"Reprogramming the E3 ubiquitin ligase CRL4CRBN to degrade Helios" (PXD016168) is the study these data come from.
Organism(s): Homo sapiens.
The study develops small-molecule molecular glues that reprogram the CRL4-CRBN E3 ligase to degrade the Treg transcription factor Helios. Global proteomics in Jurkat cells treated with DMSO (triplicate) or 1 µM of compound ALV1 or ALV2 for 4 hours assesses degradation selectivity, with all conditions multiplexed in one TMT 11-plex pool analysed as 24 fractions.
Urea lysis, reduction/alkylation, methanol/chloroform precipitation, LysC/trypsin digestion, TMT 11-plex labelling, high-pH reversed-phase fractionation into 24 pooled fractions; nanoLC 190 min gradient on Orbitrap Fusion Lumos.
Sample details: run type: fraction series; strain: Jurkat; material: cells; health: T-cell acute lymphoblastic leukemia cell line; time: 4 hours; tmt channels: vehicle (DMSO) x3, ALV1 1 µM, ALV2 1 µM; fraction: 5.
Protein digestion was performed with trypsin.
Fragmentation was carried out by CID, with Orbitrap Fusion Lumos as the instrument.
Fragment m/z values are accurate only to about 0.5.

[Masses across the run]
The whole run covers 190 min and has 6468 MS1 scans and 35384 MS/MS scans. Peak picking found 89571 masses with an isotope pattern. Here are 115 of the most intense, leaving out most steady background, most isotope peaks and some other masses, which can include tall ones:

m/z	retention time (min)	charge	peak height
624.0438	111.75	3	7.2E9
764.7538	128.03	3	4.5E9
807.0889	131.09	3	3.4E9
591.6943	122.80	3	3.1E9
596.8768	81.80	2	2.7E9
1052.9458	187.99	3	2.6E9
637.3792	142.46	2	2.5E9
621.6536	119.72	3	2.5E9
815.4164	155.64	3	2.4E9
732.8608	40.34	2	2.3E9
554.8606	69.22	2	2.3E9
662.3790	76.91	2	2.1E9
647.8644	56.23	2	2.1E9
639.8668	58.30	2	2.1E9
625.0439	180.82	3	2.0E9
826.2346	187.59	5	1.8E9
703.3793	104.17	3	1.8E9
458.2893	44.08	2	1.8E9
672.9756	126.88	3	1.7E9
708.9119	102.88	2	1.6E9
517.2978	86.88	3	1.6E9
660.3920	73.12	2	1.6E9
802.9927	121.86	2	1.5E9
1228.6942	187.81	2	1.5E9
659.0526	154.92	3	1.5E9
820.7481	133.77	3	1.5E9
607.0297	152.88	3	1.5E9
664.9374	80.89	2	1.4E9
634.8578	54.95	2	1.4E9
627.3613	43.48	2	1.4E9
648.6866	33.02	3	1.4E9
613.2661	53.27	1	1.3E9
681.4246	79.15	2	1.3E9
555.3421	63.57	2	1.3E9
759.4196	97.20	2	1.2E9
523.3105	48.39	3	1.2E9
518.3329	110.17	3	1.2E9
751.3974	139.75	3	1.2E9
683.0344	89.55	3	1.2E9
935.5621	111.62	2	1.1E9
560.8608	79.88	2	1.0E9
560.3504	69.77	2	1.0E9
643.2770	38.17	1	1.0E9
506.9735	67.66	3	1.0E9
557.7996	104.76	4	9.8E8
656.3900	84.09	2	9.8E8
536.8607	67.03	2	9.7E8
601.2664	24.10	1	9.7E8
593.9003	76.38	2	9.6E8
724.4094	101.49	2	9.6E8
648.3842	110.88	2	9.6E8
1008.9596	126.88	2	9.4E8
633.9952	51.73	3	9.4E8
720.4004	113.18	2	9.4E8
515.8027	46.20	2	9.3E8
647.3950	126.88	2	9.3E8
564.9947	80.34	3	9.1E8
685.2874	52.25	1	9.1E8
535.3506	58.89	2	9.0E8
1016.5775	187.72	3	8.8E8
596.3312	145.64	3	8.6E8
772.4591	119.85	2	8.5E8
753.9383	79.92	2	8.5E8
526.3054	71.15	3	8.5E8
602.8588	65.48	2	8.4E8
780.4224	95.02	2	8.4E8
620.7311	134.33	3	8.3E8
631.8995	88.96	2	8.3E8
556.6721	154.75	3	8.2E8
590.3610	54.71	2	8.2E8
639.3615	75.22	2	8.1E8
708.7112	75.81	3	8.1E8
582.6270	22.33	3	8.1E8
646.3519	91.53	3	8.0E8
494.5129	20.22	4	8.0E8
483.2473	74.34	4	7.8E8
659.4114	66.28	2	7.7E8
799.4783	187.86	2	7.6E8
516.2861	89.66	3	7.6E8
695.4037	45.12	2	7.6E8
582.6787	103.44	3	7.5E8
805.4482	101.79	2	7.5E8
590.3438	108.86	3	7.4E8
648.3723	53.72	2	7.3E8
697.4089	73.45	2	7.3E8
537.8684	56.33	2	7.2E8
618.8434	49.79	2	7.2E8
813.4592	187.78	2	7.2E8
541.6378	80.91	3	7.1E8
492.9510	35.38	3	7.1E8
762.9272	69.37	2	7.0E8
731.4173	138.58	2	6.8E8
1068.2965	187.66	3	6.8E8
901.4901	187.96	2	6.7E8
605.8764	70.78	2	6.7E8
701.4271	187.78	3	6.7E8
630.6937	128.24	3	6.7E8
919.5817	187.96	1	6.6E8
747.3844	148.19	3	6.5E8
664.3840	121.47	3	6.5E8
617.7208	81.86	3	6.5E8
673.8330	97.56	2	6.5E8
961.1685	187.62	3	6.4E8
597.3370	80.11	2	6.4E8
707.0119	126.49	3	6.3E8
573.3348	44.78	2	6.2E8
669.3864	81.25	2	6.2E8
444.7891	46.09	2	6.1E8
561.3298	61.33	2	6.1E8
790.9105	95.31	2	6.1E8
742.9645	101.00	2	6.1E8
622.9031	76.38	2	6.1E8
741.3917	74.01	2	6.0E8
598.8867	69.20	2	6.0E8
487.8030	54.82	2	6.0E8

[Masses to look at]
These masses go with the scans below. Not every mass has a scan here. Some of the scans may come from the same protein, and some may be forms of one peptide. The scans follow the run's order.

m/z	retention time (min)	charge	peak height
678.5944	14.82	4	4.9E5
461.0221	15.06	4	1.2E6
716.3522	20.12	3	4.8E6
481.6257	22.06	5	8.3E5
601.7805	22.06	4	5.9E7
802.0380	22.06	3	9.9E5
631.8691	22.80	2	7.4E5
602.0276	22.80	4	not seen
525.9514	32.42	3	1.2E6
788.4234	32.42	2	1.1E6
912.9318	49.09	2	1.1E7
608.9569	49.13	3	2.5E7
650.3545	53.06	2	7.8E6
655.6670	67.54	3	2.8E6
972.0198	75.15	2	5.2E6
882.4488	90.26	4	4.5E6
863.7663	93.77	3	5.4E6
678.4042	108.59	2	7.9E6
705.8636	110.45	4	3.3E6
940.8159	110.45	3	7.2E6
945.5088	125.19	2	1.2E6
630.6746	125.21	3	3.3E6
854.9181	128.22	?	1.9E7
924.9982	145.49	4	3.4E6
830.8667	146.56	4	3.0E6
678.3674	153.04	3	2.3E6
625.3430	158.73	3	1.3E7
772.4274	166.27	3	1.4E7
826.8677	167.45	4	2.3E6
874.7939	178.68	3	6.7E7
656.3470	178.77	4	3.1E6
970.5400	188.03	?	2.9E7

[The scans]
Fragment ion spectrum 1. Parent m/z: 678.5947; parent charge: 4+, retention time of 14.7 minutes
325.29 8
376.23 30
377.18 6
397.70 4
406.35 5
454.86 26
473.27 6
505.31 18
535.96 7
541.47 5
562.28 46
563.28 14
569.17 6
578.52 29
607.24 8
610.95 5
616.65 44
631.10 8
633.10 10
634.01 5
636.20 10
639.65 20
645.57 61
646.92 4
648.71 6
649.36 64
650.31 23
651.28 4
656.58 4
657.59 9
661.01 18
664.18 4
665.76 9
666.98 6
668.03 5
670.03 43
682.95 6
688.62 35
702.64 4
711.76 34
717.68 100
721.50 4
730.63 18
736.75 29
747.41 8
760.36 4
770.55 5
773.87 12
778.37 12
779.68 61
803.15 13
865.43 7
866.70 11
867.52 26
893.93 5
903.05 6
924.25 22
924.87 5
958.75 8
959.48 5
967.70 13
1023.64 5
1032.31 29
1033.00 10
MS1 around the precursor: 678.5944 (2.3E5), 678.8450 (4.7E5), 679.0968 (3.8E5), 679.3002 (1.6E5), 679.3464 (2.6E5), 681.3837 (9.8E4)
Matched peaks: {"y1 +K[TMT6plex]": 376.23, "y2 +E": 505.31, "y3 +G": 562.28, "y4 +S": 649.36, "y4++": 325.29, "y5 +E": 778.37, "y6 +S": 865.43, "y9++ +YQN": 636.20, "b6++": 454.86, "b10++": 721.50, "b11++ +Y": 803.15, "b12+++ +Q": 578.52, "b13++ +N": 924.25, "b13+++": 616.65, "b14++ +S": 967.70, "b14+++": 645.57, "b15++ +E": 1032.31, "b15+++": 688.62, "b16+++ +S": 717.68, "b18+++ +GE": 779.68, "y5-H2O": 760.36, "y1 isotope": 377.18, "y3 isotope": 563.28, "y4 isotope": 650.31}
Candidates:
1. [TMT6plex]-RGPPRN[Deamidated]YQQNYQNSESGEK[TMT6plex]	0.60
2. [TMT6plex]-RGPPRNYQQN[Deamidated]YQNSESGEK[TMT6plex]	0.10
3. [TMT6plex]-RGPPR[Deamidated]NYQQNYQNSESGEK[TMT6plex]	0.05

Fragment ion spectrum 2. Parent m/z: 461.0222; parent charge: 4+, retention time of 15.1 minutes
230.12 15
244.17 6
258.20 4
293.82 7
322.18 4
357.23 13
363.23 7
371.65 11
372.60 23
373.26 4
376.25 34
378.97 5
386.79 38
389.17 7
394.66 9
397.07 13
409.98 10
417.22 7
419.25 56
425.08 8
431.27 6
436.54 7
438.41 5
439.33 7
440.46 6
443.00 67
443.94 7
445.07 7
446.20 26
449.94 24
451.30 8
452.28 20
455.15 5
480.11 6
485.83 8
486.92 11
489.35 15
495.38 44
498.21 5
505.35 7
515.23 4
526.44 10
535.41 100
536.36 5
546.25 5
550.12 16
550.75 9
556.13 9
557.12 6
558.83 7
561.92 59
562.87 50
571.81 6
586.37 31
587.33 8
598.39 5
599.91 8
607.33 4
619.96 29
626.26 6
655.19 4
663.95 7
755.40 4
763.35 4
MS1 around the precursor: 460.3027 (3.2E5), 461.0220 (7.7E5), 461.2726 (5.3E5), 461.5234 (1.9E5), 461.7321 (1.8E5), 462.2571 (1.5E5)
Matched peaks: {"y1 +K[TMT6plex]": 376.25, "y2 +L": 489.35, "y3 +P": 586.37, "y4++ +R": 371.65, "y6++ +TE": 486.92, "y7++ +P": 535.41, "y7+++": 357.23, "y8++ +E": 599.91, "y9++ +Q": 663.95, "y9+++": 443.00, "b2 +[TMT6plex]-RE": 515.23, "b4++ +QE": 386.79, "b7++ +PTE": 550.12, "b8+++ +R": 419.25, "y7-H2O++": 526.44, "y3 isotope": 587.33}
Candidates:
1. [TMT6plex]-REQEPTERPLK[TMT6plex]	0.99

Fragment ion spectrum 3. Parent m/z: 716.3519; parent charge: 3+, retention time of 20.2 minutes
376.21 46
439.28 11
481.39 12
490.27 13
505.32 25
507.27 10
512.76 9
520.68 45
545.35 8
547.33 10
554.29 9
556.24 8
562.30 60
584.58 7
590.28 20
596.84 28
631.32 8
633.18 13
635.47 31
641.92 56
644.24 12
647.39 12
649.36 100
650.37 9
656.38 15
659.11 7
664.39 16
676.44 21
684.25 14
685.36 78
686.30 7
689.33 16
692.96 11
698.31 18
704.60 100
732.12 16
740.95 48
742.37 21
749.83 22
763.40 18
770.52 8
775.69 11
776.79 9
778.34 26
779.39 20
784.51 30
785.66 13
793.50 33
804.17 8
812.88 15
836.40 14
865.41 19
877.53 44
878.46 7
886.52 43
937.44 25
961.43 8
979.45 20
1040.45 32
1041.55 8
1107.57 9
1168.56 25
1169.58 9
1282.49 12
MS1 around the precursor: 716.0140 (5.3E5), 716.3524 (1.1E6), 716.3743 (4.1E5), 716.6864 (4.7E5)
Matched peaks: {"y1 +K[TMT6plex]": 376.21, "y2 +E": 505.32, "y3 +G": 562.30, "y4 +S": 649.36, "y5 +E": 778.34, "y6 +S": 865.41, "y7 +N": 979.45, "y8 +Q": 1107.57, "y8++": 554.29, "y10++ +NY": 692.96, "b2 +[TMT6plex]-NY": 507.27, "b4 +QQ": 763.40, "b6 +NY": 1040.45, "b7 +Q": 1168.56, "b7++": 584.58, "b8 +N": 1282.49, "b8++": 641.92, "b9++ +S": 685.36, "b10++ +E": 749.83, "b11++ +S": 793.50, "b13++ +GE": 886.52, "y4-H2O": 631.32, "y7-H2O": 961.43, "y7-H2O++": 481.39, "b9-H2O++": 676.44, "b10-H2O++": 740.95, "b11-H2O++": 784.51, "y7++ or b2-NH3": 490.27, "y8-H2O++ or y3-NH3": 545.35, "b3 or y9++": 635.47, "b13-H2O++ or b5": 877.53, "y4 isotope": 650.37, "b6 isotope": 1041.55, "b7 isotope": 1169.58}
Candidates:
1. [TMT6plex]-NYQQNYQNSESGEK[TMT6plex]	0.99

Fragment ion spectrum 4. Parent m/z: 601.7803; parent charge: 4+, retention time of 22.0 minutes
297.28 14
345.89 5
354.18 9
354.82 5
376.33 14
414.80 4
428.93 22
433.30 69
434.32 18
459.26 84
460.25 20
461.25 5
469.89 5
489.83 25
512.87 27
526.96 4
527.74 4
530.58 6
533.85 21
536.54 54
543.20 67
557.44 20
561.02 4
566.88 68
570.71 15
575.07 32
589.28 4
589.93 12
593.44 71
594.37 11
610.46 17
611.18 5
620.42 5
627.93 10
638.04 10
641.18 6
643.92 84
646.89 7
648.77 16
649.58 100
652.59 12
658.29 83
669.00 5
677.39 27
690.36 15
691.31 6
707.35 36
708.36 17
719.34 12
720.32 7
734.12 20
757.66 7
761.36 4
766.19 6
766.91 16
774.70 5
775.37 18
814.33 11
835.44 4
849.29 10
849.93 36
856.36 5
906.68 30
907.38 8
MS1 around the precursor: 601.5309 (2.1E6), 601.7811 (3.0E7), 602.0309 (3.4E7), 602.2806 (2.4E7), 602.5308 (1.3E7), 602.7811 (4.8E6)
Matched peaks: {"y1 +K[TMT6plex]": 376.33, "y2 +G": 433.30, "y3 +C[Carbamidomethyl]": 593.44, "y3++": 297.28, "y4 +N": 707.35, "y4++": 354.18, "y6++ +C[Carbamidomethyl]A": 469.89, "y9++ +HFN": 669.00, "y14+++": 649.58, "b2 +[TMT6plex]-ND": 459.26, "b4 +PY": 719.34, "b5 +H": 856.36, "b5++": 428.93, "b10++": 734.12, "b10+++": 489.83, "b11++ +C[Carbamidomethyl]": 814.33, "b11+++": 543.20, "b12++ +A": 849.29, "b12+++": 566.88, "b13++ +N": 906.68, "b14+++ +C[Carbamidomethyl]": 658.29, "y4-NH3": 690.36, "y5-NH3": 761.36, "y2 isotope": 434.32, "b2 isotope": 460.25, "y3 isotope": 594.37, "y4-NH3 isotope": 691.31, "y4 isotope": 708.36, "b4 isotope": 720.32}
Candidates:
1. [TMT6plex]-NDPYHPDHFNC[Carbamidomethyl]ANC[Carbamidomethyl]GK[TMT6plex]	0.99

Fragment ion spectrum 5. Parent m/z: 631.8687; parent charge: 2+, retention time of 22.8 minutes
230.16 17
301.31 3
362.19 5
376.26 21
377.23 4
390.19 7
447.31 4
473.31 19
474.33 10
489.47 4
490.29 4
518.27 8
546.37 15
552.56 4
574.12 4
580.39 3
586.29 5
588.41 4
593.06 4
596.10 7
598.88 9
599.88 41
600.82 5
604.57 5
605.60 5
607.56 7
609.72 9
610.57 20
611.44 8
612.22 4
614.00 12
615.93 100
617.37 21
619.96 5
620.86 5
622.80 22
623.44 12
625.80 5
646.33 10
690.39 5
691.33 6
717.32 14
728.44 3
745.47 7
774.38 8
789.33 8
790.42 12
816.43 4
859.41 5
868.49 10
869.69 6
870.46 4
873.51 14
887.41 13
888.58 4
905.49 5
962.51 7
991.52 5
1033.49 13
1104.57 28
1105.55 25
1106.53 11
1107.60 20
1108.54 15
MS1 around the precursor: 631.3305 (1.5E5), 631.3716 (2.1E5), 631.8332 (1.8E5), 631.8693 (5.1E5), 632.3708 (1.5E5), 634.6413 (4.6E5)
Matched peaks: {"y1 +K[TMT6plex]": 376.26, "y2 +I": 489.47, "y3 +G": 546.37, "y4 +A": 617.37, "y5 +Q": 745.47, "y6 +A": 816.43, "y7 +G": 873.51, "b1 +[TMT6plex]-C[Carbamidomethyl]": 390.19, "b2 +G": 447.31, "b3 +A": 518.27, "b4 +Q": 646.33, "b5 +A": 717.32, "b6 +G": 774.38, "b7 +I": 887.41, "y5-NH3": 728.44, "a1": 362.19, "a7": 859.41, "prec-H2O++": 622.80, "y1 isotope": 377.23, "b7 isotope": 888.58}
Candidates:
1. [TMT6plex]-C[Carbamidomethyl]GAQAGIK[TMT6plex]	0.99

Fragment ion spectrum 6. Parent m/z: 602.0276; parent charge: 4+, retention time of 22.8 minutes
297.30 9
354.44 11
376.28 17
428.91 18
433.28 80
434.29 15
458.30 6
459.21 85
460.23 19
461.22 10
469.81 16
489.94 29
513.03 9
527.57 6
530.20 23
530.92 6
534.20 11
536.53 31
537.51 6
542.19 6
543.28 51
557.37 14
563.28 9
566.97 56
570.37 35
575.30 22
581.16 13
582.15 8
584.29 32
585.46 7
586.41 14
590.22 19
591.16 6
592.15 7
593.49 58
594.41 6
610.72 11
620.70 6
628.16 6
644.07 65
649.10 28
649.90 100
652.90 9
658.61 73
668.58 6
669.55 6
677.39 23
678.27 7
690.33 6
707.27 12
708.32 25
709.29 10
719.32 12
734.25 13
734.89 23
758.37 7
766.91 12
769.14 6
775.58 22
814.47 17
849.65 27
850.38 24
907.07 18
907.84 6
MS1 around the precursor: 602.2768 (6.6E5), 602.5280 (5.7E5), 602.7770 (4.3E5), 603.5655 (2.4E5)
Relative to scan 4, the neutral mass is about 0.99 Da heavier. Recurring here: scan 4's y1, y2, y3, y3++, y4, y4++, y6++ and y14+++.
Matched peaks: {"y1 +K[TMT6plex]": 376.28, "y2 +G": 433.28, "y3 +C[Carbamidomethyl]": 593.49, "y3++": 297.30, "y4 +N": 707.27, "y4++": 354.44, "y6++ +C[Carbamidomethyl]A": 469.81, "y11++": 775.58, "y14+++ +PYH": 649.90, "b2 +[TMT6plex]-ND": 459.21, "b4 +PY": 719.32, "b5++ +H": 428.91, "b10++": 734.25, "b11++ +C[Carbamidomethyl]": 814.47, "b11+++": 543.28, "b12+++ +A": 566.97, "b13++ +N": 907.07, "b14+++ +C[Carbamidomethyl]": 658.61, "y3-H2O": 575.30, "y4-NH3": 690.33, "y2 isotope": 434.29, "b2 isotope": 460.23, "y3 isotope": 594.41}
Candidates:
1. [TMT6plex]-NDPYHPDHFN[Deamidated]C[Carbamidomethyl]ANC[Carbamidomethyl]GK[TMT6plex]	0.55
2. [TMT6plex]-N[Deamidated]DPYHPDHFNC[Carbamidomethyl]ANC[Carbamidomethyl]GK[TMT6plex]	0.20

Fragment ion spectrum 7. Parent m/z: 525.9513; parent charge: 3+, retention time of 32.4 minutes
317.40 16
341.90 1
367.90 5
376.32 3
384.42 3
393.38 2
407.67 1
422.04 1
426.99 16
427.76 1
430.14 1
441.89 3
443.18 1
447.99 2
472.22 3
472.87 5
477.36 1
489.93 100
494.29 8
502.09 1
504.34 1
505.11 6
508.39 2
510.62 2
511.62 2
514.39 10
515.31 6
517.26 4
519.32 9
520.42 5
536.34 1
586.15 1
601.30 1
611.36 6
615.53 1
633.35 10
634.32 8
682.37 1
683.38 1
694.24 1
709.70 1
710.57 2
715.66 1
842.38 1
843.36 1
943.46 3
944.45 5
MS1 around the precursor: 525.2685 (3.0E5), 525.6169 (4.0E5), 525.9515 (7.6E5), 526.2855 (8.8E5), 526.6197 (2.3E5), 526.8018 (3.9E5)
Matched peaks: {"y1 +K[TMT6plex]": 376.32, "y3 +PC[Carbamidomethyl]": 633.35, "y3++": 317.40, "y4++ +T": 367.90, "b4": 514.39, "b5 +P": 611.36, "b8 +AC[Carbamidomethyl]T": 943.46, "b8++": 472.22, "y2-NH3": 519.32}
Candidates:
1. [TMT6plex]-GAGVPAC[Carbamidomethyl]TPC[Carbamidomethyl]K[TMT6plex]	0.99

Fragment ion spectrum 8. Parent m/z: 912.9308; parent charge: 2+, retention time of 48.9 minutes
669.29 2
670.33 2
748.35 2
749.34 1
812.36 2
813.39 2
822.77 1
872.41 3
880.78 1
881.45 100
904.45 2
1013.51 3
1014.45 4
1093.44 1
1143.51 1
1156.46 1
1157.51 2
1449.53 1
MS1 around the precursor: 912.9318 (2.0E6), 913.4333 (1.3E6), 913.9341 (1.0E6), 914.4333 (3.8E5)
Matched peaks: {"y4": 812.36, "b3 +[TMT6plex]-FYE": 669.29, "b7": 1013.51, "b10 +EM[Oxidation]C[Carbamidomethyl]": 1449.53}
Candidates:
1. [TMT6plex]-FYEGTADEM[Oxidation]C[Carbamidomethyl]K[TMT6plex]	0.90

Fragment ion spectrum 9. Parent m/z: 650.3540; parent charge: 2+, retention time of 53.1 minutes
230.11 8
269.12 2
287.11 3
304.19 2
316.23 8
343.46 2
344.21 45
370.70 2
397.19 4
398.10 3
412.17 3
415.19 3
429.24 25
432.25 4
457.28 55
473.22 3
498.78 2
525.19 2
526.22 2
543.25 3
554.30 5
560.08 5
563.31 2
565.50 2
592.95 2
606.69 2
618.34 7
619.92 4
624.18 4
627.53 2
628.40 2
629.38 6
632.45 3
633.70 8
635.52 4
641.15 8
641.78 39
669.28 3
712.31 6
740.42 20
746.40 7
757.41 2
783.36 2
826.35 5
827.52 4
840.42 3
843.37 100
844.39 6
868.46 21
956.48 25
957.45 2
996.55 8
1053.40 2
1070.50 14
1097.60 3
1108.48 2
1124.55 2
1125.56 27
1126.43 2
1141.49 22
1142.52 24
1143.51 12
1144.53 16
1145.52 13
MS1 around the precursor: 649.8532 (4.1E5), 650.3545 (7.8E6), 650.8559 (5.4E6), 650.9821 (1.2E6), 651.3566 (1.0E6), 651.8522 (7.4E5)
Matched peaks: {"y2 +ER": 304.19, "y3 +Q": 432.25, "y5 +WQ": 746.40, "y6 +P": 843.37, "y7 +L": 956.48, "b1 +[TMT6plex]-N": 344.21, "b2 +L": 457.28, "b3 +P": 554.30, "b4 +W": 740.42, "b5 +Q": 868.46, "b6 +Q": 996.55, "b7 +E": 1125.56, "y2-NH3": 287.11, "y3-NH3": 415.19, "y4-NH3": 543.25, "y6-NH3": 826.35, "a1": 316.23, "a2": 429.24, "a7": 1097.60, "prec-H2O++": 641.78, "y6 isotope": 844.39, "y7 isotope": 957.45, "b7 isotope": 1126.43}
Candidates:
1. [TMT6plex]-NLPWQQER	0.99

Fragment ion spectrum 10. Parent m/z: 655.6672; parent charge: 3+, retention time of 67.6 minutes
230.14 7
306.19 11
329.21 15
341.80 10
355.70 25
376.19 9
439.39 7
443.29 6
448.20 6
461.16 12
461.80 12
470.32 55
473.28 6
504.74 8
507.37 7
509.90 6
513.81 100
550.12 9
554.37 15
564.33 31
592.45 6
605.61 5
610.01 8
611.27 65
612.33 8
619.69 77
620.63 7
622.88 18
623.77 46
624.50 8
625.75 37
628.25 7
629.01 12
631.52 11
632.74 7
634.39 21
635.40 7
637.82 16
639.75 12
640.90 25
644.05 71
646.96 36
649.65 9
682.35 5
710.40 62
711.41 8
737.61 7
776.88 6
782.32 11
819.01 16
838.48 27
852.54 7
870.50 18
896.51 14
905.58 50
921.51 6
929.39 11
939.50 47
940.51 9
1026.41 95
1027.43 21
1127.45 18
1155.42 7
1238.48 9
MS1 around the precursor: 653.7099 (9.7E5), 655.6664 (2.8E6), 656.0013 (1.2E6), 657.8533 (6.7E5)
Matched peaks: {"y4": 550.12, "y6 +MT": 782.32, "y7 +F": 929.39, "y8 +P": 1026.41, "y8++": 513.81, "y9 +T": 1127.45, "y9++": 564.33, "y10++ +Q": 628.25, "y14++": 819.01, "b1 +[TMT6plex]-V": 329.21, "b3 +PQ": 554.37, "b4 +G": 611.27, "b4++": 306.19, "b5 +V": 710.40, "b5++": 355.70, "b6 +Q": 838.48, "b7 +T": 939.50, "b7++": 470.32, "b9++ +PF": 592.45, "b12++ +MTH": 776.88, "b14++ +QE": 905.58, "y8-H2O++": 504.74, "y10-NH3": 1238.48, "b7-H2O": 921.51, "b7-H2O++": 461.16, "b8-H2O++": 509.90, "b14-H2O++": 896.51, "prec-H2O+++": 649.65, "b4 isotope": 612.33, "b5 isotope": 711.41, "b7 isotope": 940.51, "y8 isotope": 1027.43}
Candidates:
1. [TMT6plex]-VPQGVQTPFMTHQEH	0.99

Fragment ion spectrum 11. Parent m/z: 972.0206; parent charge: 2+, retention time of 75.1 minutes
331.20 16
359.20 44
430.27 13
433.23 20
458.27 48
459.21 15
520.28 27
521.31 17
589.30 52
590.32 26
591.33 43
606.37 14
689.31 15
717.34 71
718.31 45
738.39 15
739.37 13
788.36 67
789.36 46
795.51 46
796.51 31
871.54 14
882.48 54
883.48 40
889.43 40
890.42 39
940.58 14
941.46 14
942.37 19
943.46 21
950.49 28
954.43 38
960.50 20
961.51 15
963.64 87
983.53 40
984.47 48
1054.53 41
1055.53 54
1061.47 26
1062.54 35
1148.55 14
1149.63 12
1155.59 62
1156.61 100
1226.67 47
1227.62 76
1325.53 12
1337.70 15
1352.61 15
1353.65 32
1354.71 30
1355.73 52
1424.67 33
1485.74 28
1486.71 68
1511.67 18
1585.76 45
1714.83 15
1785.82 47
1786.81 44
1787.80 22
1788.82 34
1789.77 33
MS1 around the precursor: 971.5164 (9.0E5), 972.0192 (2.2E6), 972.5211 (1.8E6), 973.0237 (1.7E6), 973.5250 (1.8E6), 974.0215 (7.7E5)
Matched peaks: {"y2 +GK[TMT6plex]": 433.23, "y3 +S": 520.28, "y4 +A": 591.33, "y5 +F": 738.39, "y6 +G": 795.51, "y7 +S": 882.48, "y8 +T": 983.53, "y9 +A": 1054.53, "y10 +T": 1155.59, "y11 +A": 1226.67, "y12 +Q": 1354.71, "y13 +M": 1485.74, "b1 +[TMT6plex]-E": 359.20, "b2 +V": 458.27, "b3 +M": 589.30, "b4 +Q": 717.34, "b5 +A": 788.36, "b6 +T": 889.43, "b7 +A": 960.50, "b8 +T": 1061.47, "b9 +S": 1148.55, "b11 +GF": 1352.61, "y12-NH3": 1337.70, "b6-H2O": 871.54, "b7-H2O": 942.37, "b7-NH3": 943.46, "a1": 331.20, "a2": 430.27, "a4": 689.31, "b2 isotope": 459.21, "b3 isotope": 590.32, "b7 isotope": 961.51, "b9 isotope": 1149.63}
Candidates:
1. [TMT6plex]-EVMQATATSGFASGK[TMT6plex]	0.99

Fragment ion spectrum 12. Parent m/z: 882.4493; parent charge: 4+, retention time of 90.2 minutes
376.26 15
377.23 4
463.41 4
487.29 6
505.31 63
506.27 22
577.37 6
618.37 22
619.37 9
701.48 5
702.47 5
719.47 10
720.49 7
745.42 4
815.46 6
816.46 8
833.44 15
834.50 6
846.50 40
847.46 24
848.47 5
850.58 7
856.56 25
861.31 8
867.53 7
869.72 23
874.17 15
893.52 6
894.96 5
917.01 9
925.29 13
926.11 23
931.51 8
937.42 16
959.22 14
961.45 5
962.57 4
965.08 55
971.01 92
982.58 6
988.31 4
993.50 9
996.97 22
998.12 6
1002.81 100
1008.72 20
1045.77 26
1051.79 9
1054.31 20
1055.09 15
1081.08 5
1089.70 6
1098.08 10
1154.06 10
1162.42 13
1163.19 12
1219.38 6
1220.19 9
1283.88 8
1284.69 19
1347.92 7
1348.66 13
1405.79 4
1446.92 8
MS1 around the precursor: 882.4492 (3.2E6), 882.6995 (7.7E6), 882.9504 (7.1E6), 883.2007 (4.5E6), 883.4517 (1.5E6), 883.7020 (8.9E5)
Matched peaks: {"y1 +K[TMT6plex]": 376.26, "y2 +E": 505.31, "y3 +I": 618.37, "y4 +T": 719.47, "y5 +N": 833.44, "y6 +Q": 961.45, "b3 +[TMT6plex]-EFA": 577.37, "b5 +PA": 745.42, "b6 +T": 846.50, "b19++": 1054.31, "b21++ +SE": 1162.42, "b22++ +N": 1219.38, "b24++ +EQ": 1347.92, "y2-H2O": 487.29, "y4-H2O": 701.48, "y5-H2O": 815.46, "y5-NH3": 816.46, "b23++ or y22-H2O++": 1283.88, "y1 isotope": 377.23, "y3 isotope": 619.37, "y5 isotope": 834.50, "b6 isotope": 847.46}
Candidates:
1. [TMT6plex]-EFAPATPPSTPHNSSVGSLSENEQNTIEK[TMT6plex]	0.99

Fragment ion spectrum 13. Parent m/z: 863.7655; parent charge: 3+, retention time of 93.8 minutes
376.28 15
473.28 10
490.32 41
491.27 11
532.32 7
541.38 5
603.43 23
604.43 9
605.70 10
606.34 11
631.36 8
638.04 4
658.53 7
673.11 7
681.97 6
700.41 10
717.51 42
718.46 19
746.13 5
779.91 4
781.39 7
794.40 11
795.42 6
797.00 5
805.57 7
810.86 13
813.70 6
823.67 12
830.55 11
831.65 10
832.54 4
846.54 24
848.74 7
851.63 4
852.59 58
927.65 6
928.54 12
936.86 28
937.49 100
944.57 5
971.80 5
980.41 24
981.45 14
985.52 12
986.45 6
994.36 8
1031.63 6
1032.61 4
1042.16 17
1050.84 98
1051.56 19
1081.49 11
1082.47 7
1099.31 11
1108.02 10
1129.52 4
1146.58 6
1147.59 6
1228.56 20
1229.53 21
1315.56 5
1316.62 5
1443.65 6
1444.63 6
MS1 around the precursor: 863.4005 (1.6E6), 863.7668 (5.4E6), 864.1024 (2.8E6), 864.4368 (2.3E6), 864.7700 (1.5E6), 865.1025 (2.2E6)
Matched peaks: {"y1 +K[TMT6plex]": 376.28, "y2 +N": 490.32, "y3 +L": 603.43, "y4 +N": 717.51, "y5 +L": 830.55, "y6 +N": 944.57, "y7 +S": 1031.63, "y8 +D": 1146.58, "y9++ +Q": 638.04, "y12++ +TFS": 805.57, "b4": 631.36, "b5 +Y": 794.40, "b7 +GE": 980.41, "b8 +T": 1081.49, "b9 +F": 1228.56, "b10 +S": 1315.56, "b10++": 658.53, "b11 +Q": 1443.65, "b12++ +D": 779.91, "b13++ +S": 823.67, "b15++ +NL": 936.86, "b16++ +N": 994.36, "b17++ +L": 1050.84, "y4-NH3": 700.41, "y6-NH3": 927.65, "y8-NH3": 1129.52, "b9-H2O++": 605.70, "y2-NH3 or y6++": 473.28, "y2 isotope": 491.27, "y3 isotope": 604.43, "y4 isotope": 718.46, "b5 isotope": 795.42, "b7 isotope": 981.45, "y7 isotope": 1032.61, "b8 isotope": 1082.47, "y8 isotope": 1147.59, "b11 isotope": 1444.63}
Candidates:
1. [TMT6plex]-EGSQYGETFSQDSNLNLNK[TMT6plex]	0.99

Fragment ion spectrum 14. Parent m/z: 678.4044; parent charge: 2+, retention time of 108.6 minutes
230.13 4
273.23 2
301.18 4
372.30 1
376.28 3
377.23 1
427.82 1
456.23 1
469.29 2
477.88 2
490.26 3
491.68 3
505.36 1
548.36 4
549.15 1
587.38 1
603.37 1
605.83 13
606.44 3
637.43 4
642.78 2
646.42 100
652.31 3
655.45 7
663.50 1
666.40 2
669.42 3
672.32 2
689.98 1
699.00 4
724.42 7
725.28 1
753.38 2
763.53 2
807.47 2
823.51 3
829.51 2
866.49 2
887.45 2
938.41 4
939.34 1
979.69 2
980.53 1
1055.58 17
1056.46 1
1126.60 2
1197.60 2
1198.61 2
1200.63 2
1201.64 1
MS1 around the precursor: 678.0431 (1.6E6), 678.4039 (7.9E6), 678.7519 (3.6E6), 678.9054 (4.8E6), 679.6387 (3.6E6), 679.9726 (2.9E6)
Matched peaks: {"y1 +K[TMT6plex]": 376.28, "y3 +FE": 652.31, "y6 +ILT": 979.69, "b2 +[TMT6plex]-M[Oxidation]I": 490.26, "a5": 823.51, "prec-H2O++": 669.42}
Candidates:
1. [TMT6plex]-M[Oxidation]ILTFEK[TMT6plex]	0.90

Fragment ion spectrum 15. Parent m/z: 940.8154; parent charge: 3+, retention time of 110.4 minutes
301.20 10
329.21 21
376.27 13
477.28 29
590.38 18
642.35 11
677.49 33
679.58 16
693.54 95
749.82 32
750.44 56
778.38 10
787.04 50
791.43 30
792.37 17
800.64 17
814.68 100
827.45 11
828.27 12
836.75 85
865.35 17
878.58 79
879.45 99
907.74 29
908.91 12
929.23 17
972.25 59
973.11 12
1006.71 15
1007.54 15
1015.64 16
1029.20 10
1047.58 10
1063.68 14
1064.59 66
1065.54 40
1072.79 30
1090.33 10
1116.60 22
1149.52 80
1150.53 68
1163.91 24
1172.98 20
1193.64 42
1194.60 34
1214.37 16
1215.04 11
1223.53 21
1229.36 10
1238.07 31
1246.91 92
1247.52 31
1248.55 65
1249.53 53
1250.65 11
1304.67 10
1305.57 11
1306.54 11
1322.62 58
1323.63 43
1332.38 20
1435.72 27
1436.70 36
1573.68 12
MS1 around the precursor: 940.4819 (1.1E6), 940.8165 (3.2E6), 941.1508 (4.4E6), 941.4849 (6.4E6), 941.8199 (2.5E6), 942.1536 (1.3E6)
Matched peaks: {"y1 +K[TMT6plex]": 376.27, "y2 +T": 477.28, "y3 +L": 590.38, "y4 +S": 677.49, "y5 +N": 791.43, "y6 +S": 878.58, "y8 +GE": 1064.59, "y9 +E": 1193.64, "y10 +E": 1322.62, "y11 +L": 1435.72, "y12++ +H": 787.04, "y13++ +V": 836.75, "y18++": 1090.33, "y21++ +PSE": 1246.91, "b1 +[TMT6plex]-V": 329.21, "b4 +PSE": 642.35, "b6 +AS": 800.64, "b9 +FSD": 1149.52, "b10 +V": 1248.55, "b11++ +H": 693.54, "b12++ +L": 749.82, "b13++ +E": 814.68, "b15++ +EG": 907.74, "b16++ +E": 972.25, "b17++ +S": 1015.64, "b18++ +N": 1072.79, "b20++ +SL": 1172.98, "b21++ +T": 1223.53, "y8-NH3": 1047.58, "y10-H2O": 1304.67, "y10-NH3": 1305.57, "y13-H2O++": 827.45, "b18-H2O++": 1063.68, "b21-H2O++": 1214.37, "a1": 301.20, "y5 isotope": 792.37, "y8 isotope": 1065.54, "b9 isotope": 1150.53, "y9 isotope": 1194.60, "b10 isotope": 1249.53, "y10-NH3 isotope": 1306.54, "y10 isotope": 1323.63}
Candidates:
1. [TMT6plex]-VPSEASFSDVHLEEGESNSLTK[TMT6plex]	0.99

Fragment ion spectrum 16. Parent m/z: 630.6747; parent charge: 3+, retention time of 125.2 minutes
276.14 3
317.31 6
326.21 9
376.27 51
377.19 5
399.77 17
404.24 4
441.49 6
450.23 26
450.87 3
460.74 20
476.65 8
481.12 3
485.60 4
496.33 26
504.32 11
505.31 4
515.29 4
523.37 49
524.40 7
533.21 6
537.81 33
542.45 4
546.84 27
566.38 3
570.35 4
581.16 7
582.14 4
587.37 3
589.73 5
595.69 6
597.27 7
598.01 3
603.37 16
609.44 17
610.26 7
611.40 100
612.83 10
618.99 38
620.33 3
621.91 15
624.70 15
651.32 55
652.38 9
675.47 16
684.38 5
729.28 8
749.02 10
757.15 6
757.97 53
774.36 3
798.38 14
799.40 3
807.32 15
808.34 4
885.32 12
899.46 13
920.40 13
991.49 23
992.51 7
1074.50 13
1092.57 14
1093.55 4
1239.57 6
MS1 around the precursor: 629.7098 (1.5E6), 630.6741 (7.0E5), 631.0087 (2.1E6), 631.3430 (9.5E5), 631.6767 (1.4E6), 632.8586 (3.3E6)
Matched peaks: {"y1 +K[TMT6plex]": 376.27, "y2 +M[Oxidation]": 523.37, "y3 +Q": 651.32, "y3++": 326.21, "y4 +F": 798.38, "y4++": 399.77, "y5 +T": 899.46, "y5++": 450.23, "y7++ +LA": 542.45, "b3 +[TMT6plex]-EGV": 515.29, "b5 +YE": 807.32, "b6 +L": 920.40, "b6++": 460.74, "b7 +A": 991.49, "b7++": 496.33, "b8 +T": 1092.57, "b8++": 546.84, "b9 +F": 1239.57, "b9++": 620.33, "b10++ +Q": 684.38, "b11++ +M[Oxidation]": 757.97, "b8-H2O": 1074.50, "b8-H2O++": 537.81, "b9-H2O++": 611.40, "b10-H2O++": 675.47, "b11-H2O++": 749.02, "prec-H2O+++": 624.70, "y1 isotope": 377.19, "y2 isotope": 524.40, "y3 isotope": 652.38, "y4 isotope": 799.40, "b5 isotope": 808.34, "b7 isotope": 992.51, "b8 isotope": 1093.55}
Candidates:
1. [TMT6plex]-EGVYELATFQM[Oxidation]K[TMT6plex]	0.99

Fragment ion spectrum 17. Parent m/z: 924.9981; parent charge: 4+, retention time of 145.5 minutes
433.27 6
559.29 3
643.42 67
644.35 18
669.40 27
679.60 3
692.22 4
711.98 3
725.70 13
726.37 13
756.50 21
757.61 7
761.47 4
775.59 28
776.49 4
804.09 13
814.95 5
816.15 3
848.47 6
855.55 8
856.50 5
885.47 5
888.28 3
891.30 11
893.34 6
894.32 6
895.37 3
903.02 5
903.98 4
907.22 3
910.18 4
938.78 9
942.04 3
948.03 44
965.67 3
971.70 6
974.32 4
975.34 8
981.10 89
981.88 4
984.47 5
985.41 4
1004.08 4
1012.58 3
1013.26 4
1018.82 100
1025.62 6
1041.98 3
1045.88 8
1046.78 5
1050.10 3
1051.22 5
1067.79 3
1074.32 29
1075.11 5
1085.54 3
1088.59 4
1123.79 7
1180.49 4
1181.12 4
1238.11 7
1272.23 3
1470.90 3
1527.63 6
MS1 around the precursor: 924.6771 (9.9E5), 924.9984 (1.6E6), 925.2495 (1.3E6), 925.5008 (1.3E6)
Matched peaks: {"y2 +GK[TMT6plex]": 433.27, "y4 +PL": 643.42, "y5 +L": 756.50, "y8 +GLV": 1025.62, "y18++": 1045.88, "y19++ +G": 1074.32, "y20++ +V": 1123.79, "b3 +[TMT6plex]-EAE": 559.29, "b8": 984.47, "b9 +T": 1085.54, "b12++ +HDL": 725.70, "b13++ +V": 775.59, "b14++ +G": 804.09, "b23++": 1272.23, "b24+++ +Q": 891.30, "b27++ +GLV": 1470.90, "b27+++": 981.10, "b28+++ +L": 1018.82, "b11++ or b5-H2O": 669.40, "y25+++ or b26+++": 948.03, "y4 isotope": 644.35, "y5 isotope": 757.61}
Candidates:
1. [TMT6plex]-EAEAGPAETHDLVGPELTSGHNTQGLVLPLGK[TMT6plex] with an M+1 precursor	0.98

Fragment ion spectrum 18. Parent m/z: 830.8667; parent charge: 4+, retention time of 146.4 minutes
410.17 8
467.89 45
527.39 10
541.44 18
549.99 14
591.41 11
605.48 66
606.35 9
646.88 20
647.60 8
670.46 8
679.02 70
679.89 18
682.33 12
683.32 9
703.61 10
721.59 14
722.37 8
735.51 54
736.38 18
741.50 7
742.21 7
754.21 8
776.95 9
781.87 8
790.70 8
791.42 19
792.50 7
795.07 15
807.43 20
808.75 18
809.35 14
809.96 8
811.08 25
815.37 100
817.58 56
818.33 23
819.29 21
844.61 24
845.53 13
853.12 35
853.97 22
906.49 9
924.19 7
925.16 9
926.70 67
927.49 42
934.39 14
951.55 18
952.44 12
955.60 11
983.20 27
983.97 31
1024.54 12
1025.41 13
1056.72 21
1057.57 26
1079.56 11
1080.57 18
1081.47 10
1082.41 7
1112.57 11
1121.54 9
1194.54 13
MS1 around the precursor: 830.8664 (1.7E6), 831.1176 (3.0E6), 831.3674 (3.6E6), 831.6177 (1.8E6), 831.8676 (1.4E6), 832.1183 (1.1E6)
Matched peaks: {"y5": 605.48, "y7 +GE": 791.42, "y8 +C[Carbamidomethyl]": 951.55, "y9 +Q": 1079.56, "y13++": 817.58, "y14++ +A": 853.12, "y15++ +F": 926.70, "y16++ +L": 983.20, "y17++ +M[Oxidation]": 1056.72, "b3 +[TMT6plex]-YC[Carbamidomethyl]E": 682.33, "b4++ +H": 410.17, "b5 +D": 934.39, "b5++": 467.89, "b6++ +F": 541.44, "b8++ +QM[Oxidation]": 679.02, "b9++ +L": 735.51, "b15++": 1121.54, "y5 isotope": 606.35, "y7 isotope": 792.50, "y8 isotope": 952.44}
Candidates:
1. [TMT6plex]-YC[Carbamidomethyl]EHDFQM[Oxidation]LFAPC[Carbamidomethyl]C[Carbamidomethyl]HQC[Carbamidomethyl]GEFIIGR	0.99

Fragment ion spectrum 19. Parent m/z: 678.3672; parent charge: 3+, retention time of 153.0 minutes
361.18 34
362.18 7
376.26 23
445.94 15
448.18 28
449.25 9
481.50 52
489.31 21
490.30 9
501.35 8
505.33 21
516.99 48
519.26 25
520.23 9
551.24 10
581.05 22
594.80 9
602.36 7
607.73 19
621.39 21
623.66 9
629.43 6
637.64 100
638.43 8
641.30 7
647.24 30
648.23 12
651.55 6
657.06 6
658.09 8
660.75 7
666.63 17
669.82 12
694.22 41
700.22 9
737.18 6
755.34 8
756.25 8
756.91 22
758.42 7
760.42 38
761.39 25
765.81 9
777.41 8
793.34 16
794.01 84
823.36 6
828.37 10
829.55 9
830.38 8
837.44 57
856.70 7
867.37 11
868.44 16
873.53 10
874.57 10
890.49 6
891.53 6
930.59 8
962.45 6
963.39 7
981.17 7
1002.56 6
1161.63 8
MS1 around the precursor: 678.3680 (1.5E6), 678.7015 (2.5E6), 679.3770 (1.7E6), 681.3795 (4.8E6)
Matched peaks: {"y3 +GER": 361.18, "y4 +S": 448.18, "y5 +A": 519.26, "y6 +Q": 647.24, "y7 +I": 760.42, "y8 +I": 873.53, "y9++ +Q": 501.35, "b3 +[TMT6plex]-YGT": 551.24, "b5 +PE": 777.41, "b6 +L": 890.49, "b7++ +A": 481.50, "b8++ +A": 516.99, "b9++ +Q": 581.05, "b10++ +I": 637.64, "b11++ +I": 694.22, "b13++ +QA": 793.34, "b14++ +S": 837.44, "y3 isotope": 362.18, "y4 isotope": 449.25, "y5 isotope": 520.23, "y6 isotope": 648.23}
Candidates:
1. [TMT6plex]-YGTPELAAQIIQASGER	0.99

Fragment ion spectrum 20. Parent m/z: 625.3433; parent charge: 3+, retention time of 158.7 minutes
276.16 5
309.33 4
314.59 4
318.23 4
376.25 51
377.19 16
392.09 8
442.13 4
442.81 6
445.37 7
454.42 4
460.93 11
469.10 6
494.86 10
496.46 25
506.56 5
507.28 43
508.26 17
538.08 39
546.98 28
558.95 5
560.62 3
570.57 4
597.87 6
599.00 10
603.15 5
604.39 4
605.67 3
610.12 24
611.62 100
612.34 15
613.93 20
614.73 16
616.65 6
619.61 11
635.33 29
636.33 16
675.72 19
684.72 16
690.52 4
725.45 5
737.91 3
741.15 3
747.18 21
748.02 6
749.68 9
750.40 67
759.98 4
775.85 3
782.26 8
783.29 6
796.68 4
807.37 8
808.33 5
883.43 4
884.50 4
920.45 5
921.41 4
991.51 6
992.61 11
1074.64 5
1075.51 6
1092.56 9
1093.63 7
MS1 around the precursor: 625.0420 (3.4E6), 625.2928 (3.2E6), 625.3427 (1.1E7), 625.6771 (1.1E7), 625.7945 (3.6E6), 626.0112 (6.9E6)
Compared with scan 16, the neutral mass is about 15.99 Da lighter. The peaks in common include scan 16's b6, b6++, b7, b7++, b8, b8++, b10++ and y1. Moved by the same mass: that scan's y2 to 507.28, y3 to 635.33, y4 to 782.26, y5 to 883.43.
Matched peaks: {"y1 +K[TMT6plex]": 376.25, "y2 +M": 507.28, "y3 +Q": 635.33, "y4 +F": 782.26, "y5 +T": 883.43, "y8++ +ELA": 599.00, "b5": 807.37, "b6 +L": 920.45, "b6++": 460.93, "b7 +A": 991.51, "b7++": 496.46, "b8 +T": 1092.56, "b8++": 546.98, "b10++ +FQ": 684.72, "b8-H2O++": 538.08, "b9-H2O++": 611.62, "prec-H2O+++": 619.61, "y1 isotope": 377.19, "y2 isotope": 508.26, "y3 isotope": 636.33, "b5 isotope": 808.33, "b8 isotope": 1093.63}
Candidates:
1. [TMT6plex]-EGVYELATFQMK[TMT6plex]	0.99

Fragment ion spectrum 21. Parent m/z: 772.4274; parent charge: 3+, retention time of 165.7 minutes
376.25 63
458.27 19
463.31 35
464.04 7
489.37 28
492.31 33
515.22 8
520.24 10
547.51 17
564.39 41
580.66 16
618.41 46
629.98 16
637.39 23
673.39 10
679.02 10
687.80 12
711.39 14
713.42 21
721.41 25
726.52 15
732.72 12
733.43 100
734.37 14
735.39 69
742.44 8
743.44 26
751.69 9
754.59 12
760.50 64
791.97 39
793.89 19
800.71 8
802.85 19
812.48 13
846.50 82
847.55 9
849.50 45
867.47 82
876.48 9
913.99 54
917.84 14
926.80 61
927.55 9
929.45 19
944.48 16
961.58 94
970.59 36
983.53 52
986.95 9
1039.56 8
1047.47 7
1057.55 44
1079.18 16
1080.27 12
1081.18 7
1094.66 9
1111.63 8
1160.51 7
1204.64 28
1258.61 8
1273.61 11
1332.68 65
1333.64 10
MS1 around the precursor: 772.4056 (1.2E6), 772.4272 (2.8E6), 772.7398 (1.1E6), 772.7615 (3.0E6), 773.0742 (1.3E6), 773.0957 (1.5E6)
Matched peaks: {"y1 +K[TMT6plex]": 376.25, "y2 +L": 489.37, "y3 +E": 618.41, "y4 +D": 733.43, "y5 +L": 846.50, "y6 +H": 983.53, "y6++": 492.31, "y7 +Q": 1111.63, "y8 +F": 1258.61, "y8++": 629.98, "y14++": 929.45, "y15++ +D": 986.95, "b2 +[TMT6plex]-LD": 458.27, "b4 +TN": 673.39, "b5 +S": 760.50, "b7 +PS": 944.48, "b8 +I": 1057.55, "b9 +F": 1204.64, "b10 +Q": 1332.68, "b11++ +H": 735.39, "b12++ +L": 791.97, "b13++ +D": 849.50, "b14++ +E": 913.99, "b15++ +L": 970.59, "y7-NH3": 1094.66, "b5-H2O": 742.44, "b5-NH3": 743.44, "b8-H2O": 1039.56, "b8-H2O++": 520.24, "b11-H2O++": 726.52, "b15-H2O++": 961.58, "y4 isotope": 734.37, "y5 isotope": 847.55, "b10 isotope": 1333.64}
Candidates:
1. [TMT6plex]-LDTNSPSIFQHLDELK[TMT6plex]	0.99

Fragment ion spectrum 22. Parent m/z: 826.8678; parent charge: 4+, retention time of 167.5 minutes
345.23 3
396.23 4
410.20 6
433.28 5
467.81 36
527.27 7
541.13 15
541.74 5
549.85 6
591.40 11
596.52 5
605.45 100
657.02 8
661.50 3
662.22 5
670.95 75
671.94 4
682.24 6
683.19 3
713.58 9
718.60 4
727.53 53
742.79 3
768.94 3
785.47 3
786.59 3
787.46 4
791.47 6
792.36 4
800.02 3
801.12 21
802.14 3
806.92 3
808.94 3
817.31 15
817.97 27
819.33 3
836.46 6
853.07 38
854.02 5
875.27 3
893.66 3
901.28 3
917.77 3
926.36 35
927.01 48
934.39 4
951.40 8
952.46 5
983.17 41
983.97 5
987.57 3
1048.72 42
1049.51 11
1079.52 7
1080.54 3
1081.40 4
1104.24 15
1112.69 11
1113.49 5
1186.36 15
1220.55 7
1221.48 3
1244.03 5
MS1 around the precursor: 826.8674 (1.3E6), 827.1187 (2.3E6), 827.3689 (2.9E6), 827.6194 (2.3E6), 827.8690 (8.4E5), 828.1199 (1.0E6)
Relative to scan 18, the neutral mass is about 16.00 Da lighter. Recurring here: that scan's y5, y7, y8, y9, y13++, y14++, y15++ and y16++. Shifted by that mass, divided by the ion's charge: that scan's b8++ to 670.95, b9++ to 727.53, y17++ to 1048.72.
Matched peaks: {"y3 +IGR": 345.23, "y5 +FI": 605.45, "y7 +GE": 791.47, "y8 +C[Carbamidomethyl]": 951.40, "y9 +Q": 1079.52, "y12++ +C[Carbamidomethyl]C[Carbamidomethyl]H": 768.94, "y13++ +P": 817.31, "y14++ +A": 853.07, "y15++ +F": 926.36, "y16++ +L": 983.17, "y17++ +M": 1048.72, "y18++ +Q": 1112.69, "y19++ +F": 1186.36, "b3 +[TMT6plex]-YC[Carbamidomethyl]E": 682.24, "b4 +H": 819.33, "b5 +D": 934.39, "b5++": 467.81, "b6 +F": 1081.40, "b6++": 541.13, "b8++ +QM": 670.95, "b9++ +L": 727.53, "b10++ +F": 801.12, "b3 isotope": 683.19, "y8 isotope": 952.46, "y9 isotope": 1080.54}
Candidates:
1. [TMT6plex]-YC[Carbamidomethyl]EHDFQMLFAPC[Carbamidomethyl]C[Carbamidomethyl]HQC[Carbamidomethyl]GEFIIGR	0.99

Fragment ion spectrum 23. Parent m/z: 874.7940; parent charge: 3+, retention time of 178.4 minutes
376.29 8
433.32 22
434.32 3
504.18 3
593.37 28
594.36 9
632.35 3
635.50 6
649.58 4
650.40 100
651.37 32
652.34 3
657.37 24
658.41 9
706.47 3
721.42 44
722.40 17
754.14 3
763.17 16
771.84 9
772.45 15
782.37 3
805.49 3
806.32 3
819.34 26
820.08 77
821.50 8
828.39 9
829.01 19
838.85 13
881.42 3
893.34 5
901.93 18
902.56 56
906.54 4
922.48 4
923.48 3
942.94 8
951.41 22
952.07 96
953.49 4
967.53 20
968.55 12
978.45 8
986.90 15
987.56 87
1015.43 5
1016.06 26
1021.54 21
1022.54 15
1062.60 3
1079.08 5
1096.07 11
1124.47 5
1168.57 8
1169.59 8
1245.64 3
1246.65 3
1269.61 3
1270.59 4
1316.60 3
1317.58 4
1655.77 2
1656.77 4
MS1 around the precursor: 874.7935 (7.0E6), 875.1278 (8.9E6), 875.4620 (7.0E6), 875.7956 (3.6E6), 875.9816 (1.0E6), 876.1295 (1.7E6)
Matched peaks: {"y1 +K[TMT6plex]": 376.29, "y2 +G": 433.32, "y3 +C[Carbamidomethyl]": 593.37, "y4 +G": 650.40, "y5 +A": 721.42, "y7 +FV": 967.53, "b5": 657.37, "b8 +PPA": 922.48, "b9 +V": 1021.54, "b10 +F": 1168.57, "b11 +T": 1269.61, "b11++": 635.50, "b14++ +GDT": 771.84, "b15 +L": 1655.77, "b15++": 828.39, "b16++ +F": 901.93, "b17++ +V": 951.41, "b18++ +A": 986.90, "y4-H2O": 632.35, "y8-H2O": 1062.60, "b14-H2O++": 763.17, "y2 isotope": 434.32, "y3 isotope": 594.36, "y4 isotope": 651.37, "b5 isotope": 658.41, "y5 isotope": 722.40, "b8 isotope": 923.48, "y7 isotope": 968.55, "b9 isotope": 1022.54}
Candidates:
1. [TMT6plex]-PGGSEPPAVFTGDTLFVAGC[Carbamidomethyl]GK[TMT6plex]	0.99

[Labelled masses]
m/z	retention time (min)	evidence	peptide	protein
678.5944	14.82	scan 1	[TMT6plex]-RGPPRN[Deamidated]YQQNYQNSESGEK[TMT6plex] (uncertain)	YBX1, if the peptide is right
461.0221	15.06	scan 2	[TMT6plex]-REQEPTERPLK[TMT6plex]	DIDO1
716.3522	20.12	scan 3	[TMT6plex]-NYQQNYQNSESGEK[TMT6plex]	YBX1
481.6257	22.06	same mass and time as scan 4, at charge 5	[TMT6plex]-NDPYHPDHFNC[Carbamidomethyl]ANC[Carbamidomethyl]GK[TMT6plex]	LIMS1
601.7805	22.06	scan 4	[TMT6plex]-NDPYHPDHFNC[Carbamidomethyl]ANC[Carbamidomethyl]GK[TMT6plex]	LIMS1
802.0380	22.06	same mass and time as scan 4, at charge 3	[TMT6plex]-NDPYHPDHFNC[Carbamidomethyl]ANC[Carbamidomethyl]GK[TMT6plex]	LIMS1
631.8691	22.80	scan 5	[TMT6plex]-C[Carbamidomethyl]GAQAGIK[TMT6plex]	DIDO1
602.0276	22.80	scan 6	[TMT6plex]-NDPYHPDHFN[Deamidated]C[Carbamidomethyl]ANC[Carbamidomethyl]GK[TMT6plex] (uncertain)	LIMS1, if the peptide is right
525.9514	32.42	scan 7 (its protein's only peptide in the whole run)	[TMT6plex]-GAGVPAC[Carbamidomethyl]TPC[Carbamidomethyl]K[TMT6plex]	FBXL17 (rests on one peptide)
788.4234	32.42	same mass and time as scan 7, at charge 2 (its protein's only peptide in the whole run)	[TMT6plex]-GAGVPAC[Carbamidomethyl]TPC[Carbamidomethyl]K[TMT6plex]	FBXL17 (rests on one peptide)
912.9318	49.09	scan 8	[TMT6plex]-FYEGTADEM[Oxidation]C[Carbamidomethyl]K[TMT6plex]	HAGH
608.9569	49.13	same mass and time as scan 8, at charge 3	[TMT6plex]-FYEGTADEM[Oxidation]C[Carbamidomethyl]K[TMT6plex]	HAGH
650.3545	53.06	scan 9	[TMT6plex]-NLPWQQER	MIA3
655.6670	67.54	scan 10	[TMT6plex]-VPQGVQTPFMTHQEH	RSBN1
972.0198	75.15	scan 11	[TMT6plex]-EVMQATATSGFASGK[TMT6plex]	WAC
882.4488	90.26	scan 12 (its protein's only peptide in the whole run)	[TMT6plex]-EFAPATPPSTPHNSSVGSLSENEQNTIEK[TMT6plex]	AKAP11 (rests on one peptide)
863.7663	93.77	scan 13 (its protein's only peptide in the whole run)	[TMT6plex]-EGSQYGETFSQDSNLNLNK[TMT6plex]	ZNF670 (rests on one peptide)
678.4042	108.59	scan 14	[TMT6plex]-M[Oxidation]ILTFEK[TMT6plex]	CTNNBL1
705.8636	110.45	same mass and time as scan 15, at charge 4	[TMT6plex]-VPSEASFSDVHLEEGESNSLTK[TMT6plex]	COG3
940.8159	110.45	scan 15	[TMT6plex]-VPSEASFSDVHLEEGESNSLTK[TMT6plex]	COG3
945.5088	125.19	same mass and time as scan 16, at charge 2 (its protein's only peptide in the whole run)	[TMT6plex]-EGVYELATFQM[Oxidation]K[TMT6plex]	NIPSNAP3A (rests on one peptide)
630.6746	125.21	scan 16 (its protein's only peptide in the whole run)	[TMT6plex]-EGVYELATFQM[Oxidation]K[TMT6plex]	NIPSNAP3A (rests on one peptide)
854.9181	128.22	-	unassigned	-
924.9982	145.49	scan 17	[TMT6plex]-EAEAGPAETHDLVGPELTSGHNTQGLVLPLGK[TMT6plex] with an M+1 precursor	NBEAL2
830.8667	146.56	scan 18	[TMT6plex]-YC[Carbamidomethyl]EHDFQM[Oxidation]LFAPC[Carbamidomethyl]C[Carbamidomethyl]HQC[Carbamidomethyl]GEFIIGR	LIMS1 (or a close relative)
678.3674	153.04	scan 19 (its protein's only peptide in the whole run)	[TMT6plex]-YGTPELAAQIIQASGER	LNX2 (rests on one peptide)
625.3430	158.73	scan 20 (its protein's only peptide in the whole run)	[TMT6plex]-EGVYELATFQMK[TMT6plex]	NIPSNAP3A (rests on one peptide)
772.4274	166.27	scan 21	[TMT6plex]-LDTNSPSIFQHLDELK[TMT6plex]	NBEAL2
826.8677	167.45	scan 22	[TMT6plex]-YC[Carbamidomethyl]EHDFQMLFAPC[Carbamidomethyl]C[Carbamidomethyl]HQC[Carbamidomethyl]GEFIIGR	LIMS1 (or a close relative)
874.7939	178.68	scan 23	[TMT6plex]-PGGSEPPAVFTGDTLFVAGC[Carbamidomethyl]GK[TMT6plex]	HAGH
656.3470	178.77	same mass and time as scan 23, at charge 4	[TMT6plex]-PGGSEPPAVFTGDTLFVAGC[Carbamidomethyl]GK[TMT6plex]	HAGH
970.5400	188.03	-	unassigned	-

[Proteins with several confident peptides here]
- Scans 2 and 5: 2 peptides of Death-inducer obliterator 1 (DIDO1, Q9BTC0). These scans cover residues 172-182 and 455-462 of its 2240 residues.
- Scans 4, 18 and 22: 2 peptides of LIM and senescent cell antigen-like-containing domain protein 1 (LIMS1, P48059). These scans cover residues 58-81 and 151-166 of its 325 residues. 1 of the peptides could also come from a close relative. Scan 6 may belong here too.
- Scans 8 and 23: 2 peptides of Hydroxyacylglutathione hydrolase, mitochondrial (HAGH, Q16775). These scans cover residues 170-202 of its 308 residues.
- Scans 17 and 21: 2 peptides of Neurobeachin-like protein 2 (NBEAL2, Q6ZNJ1). These scans cover residues 908-939 and 2358-2373 of its 2754 residues.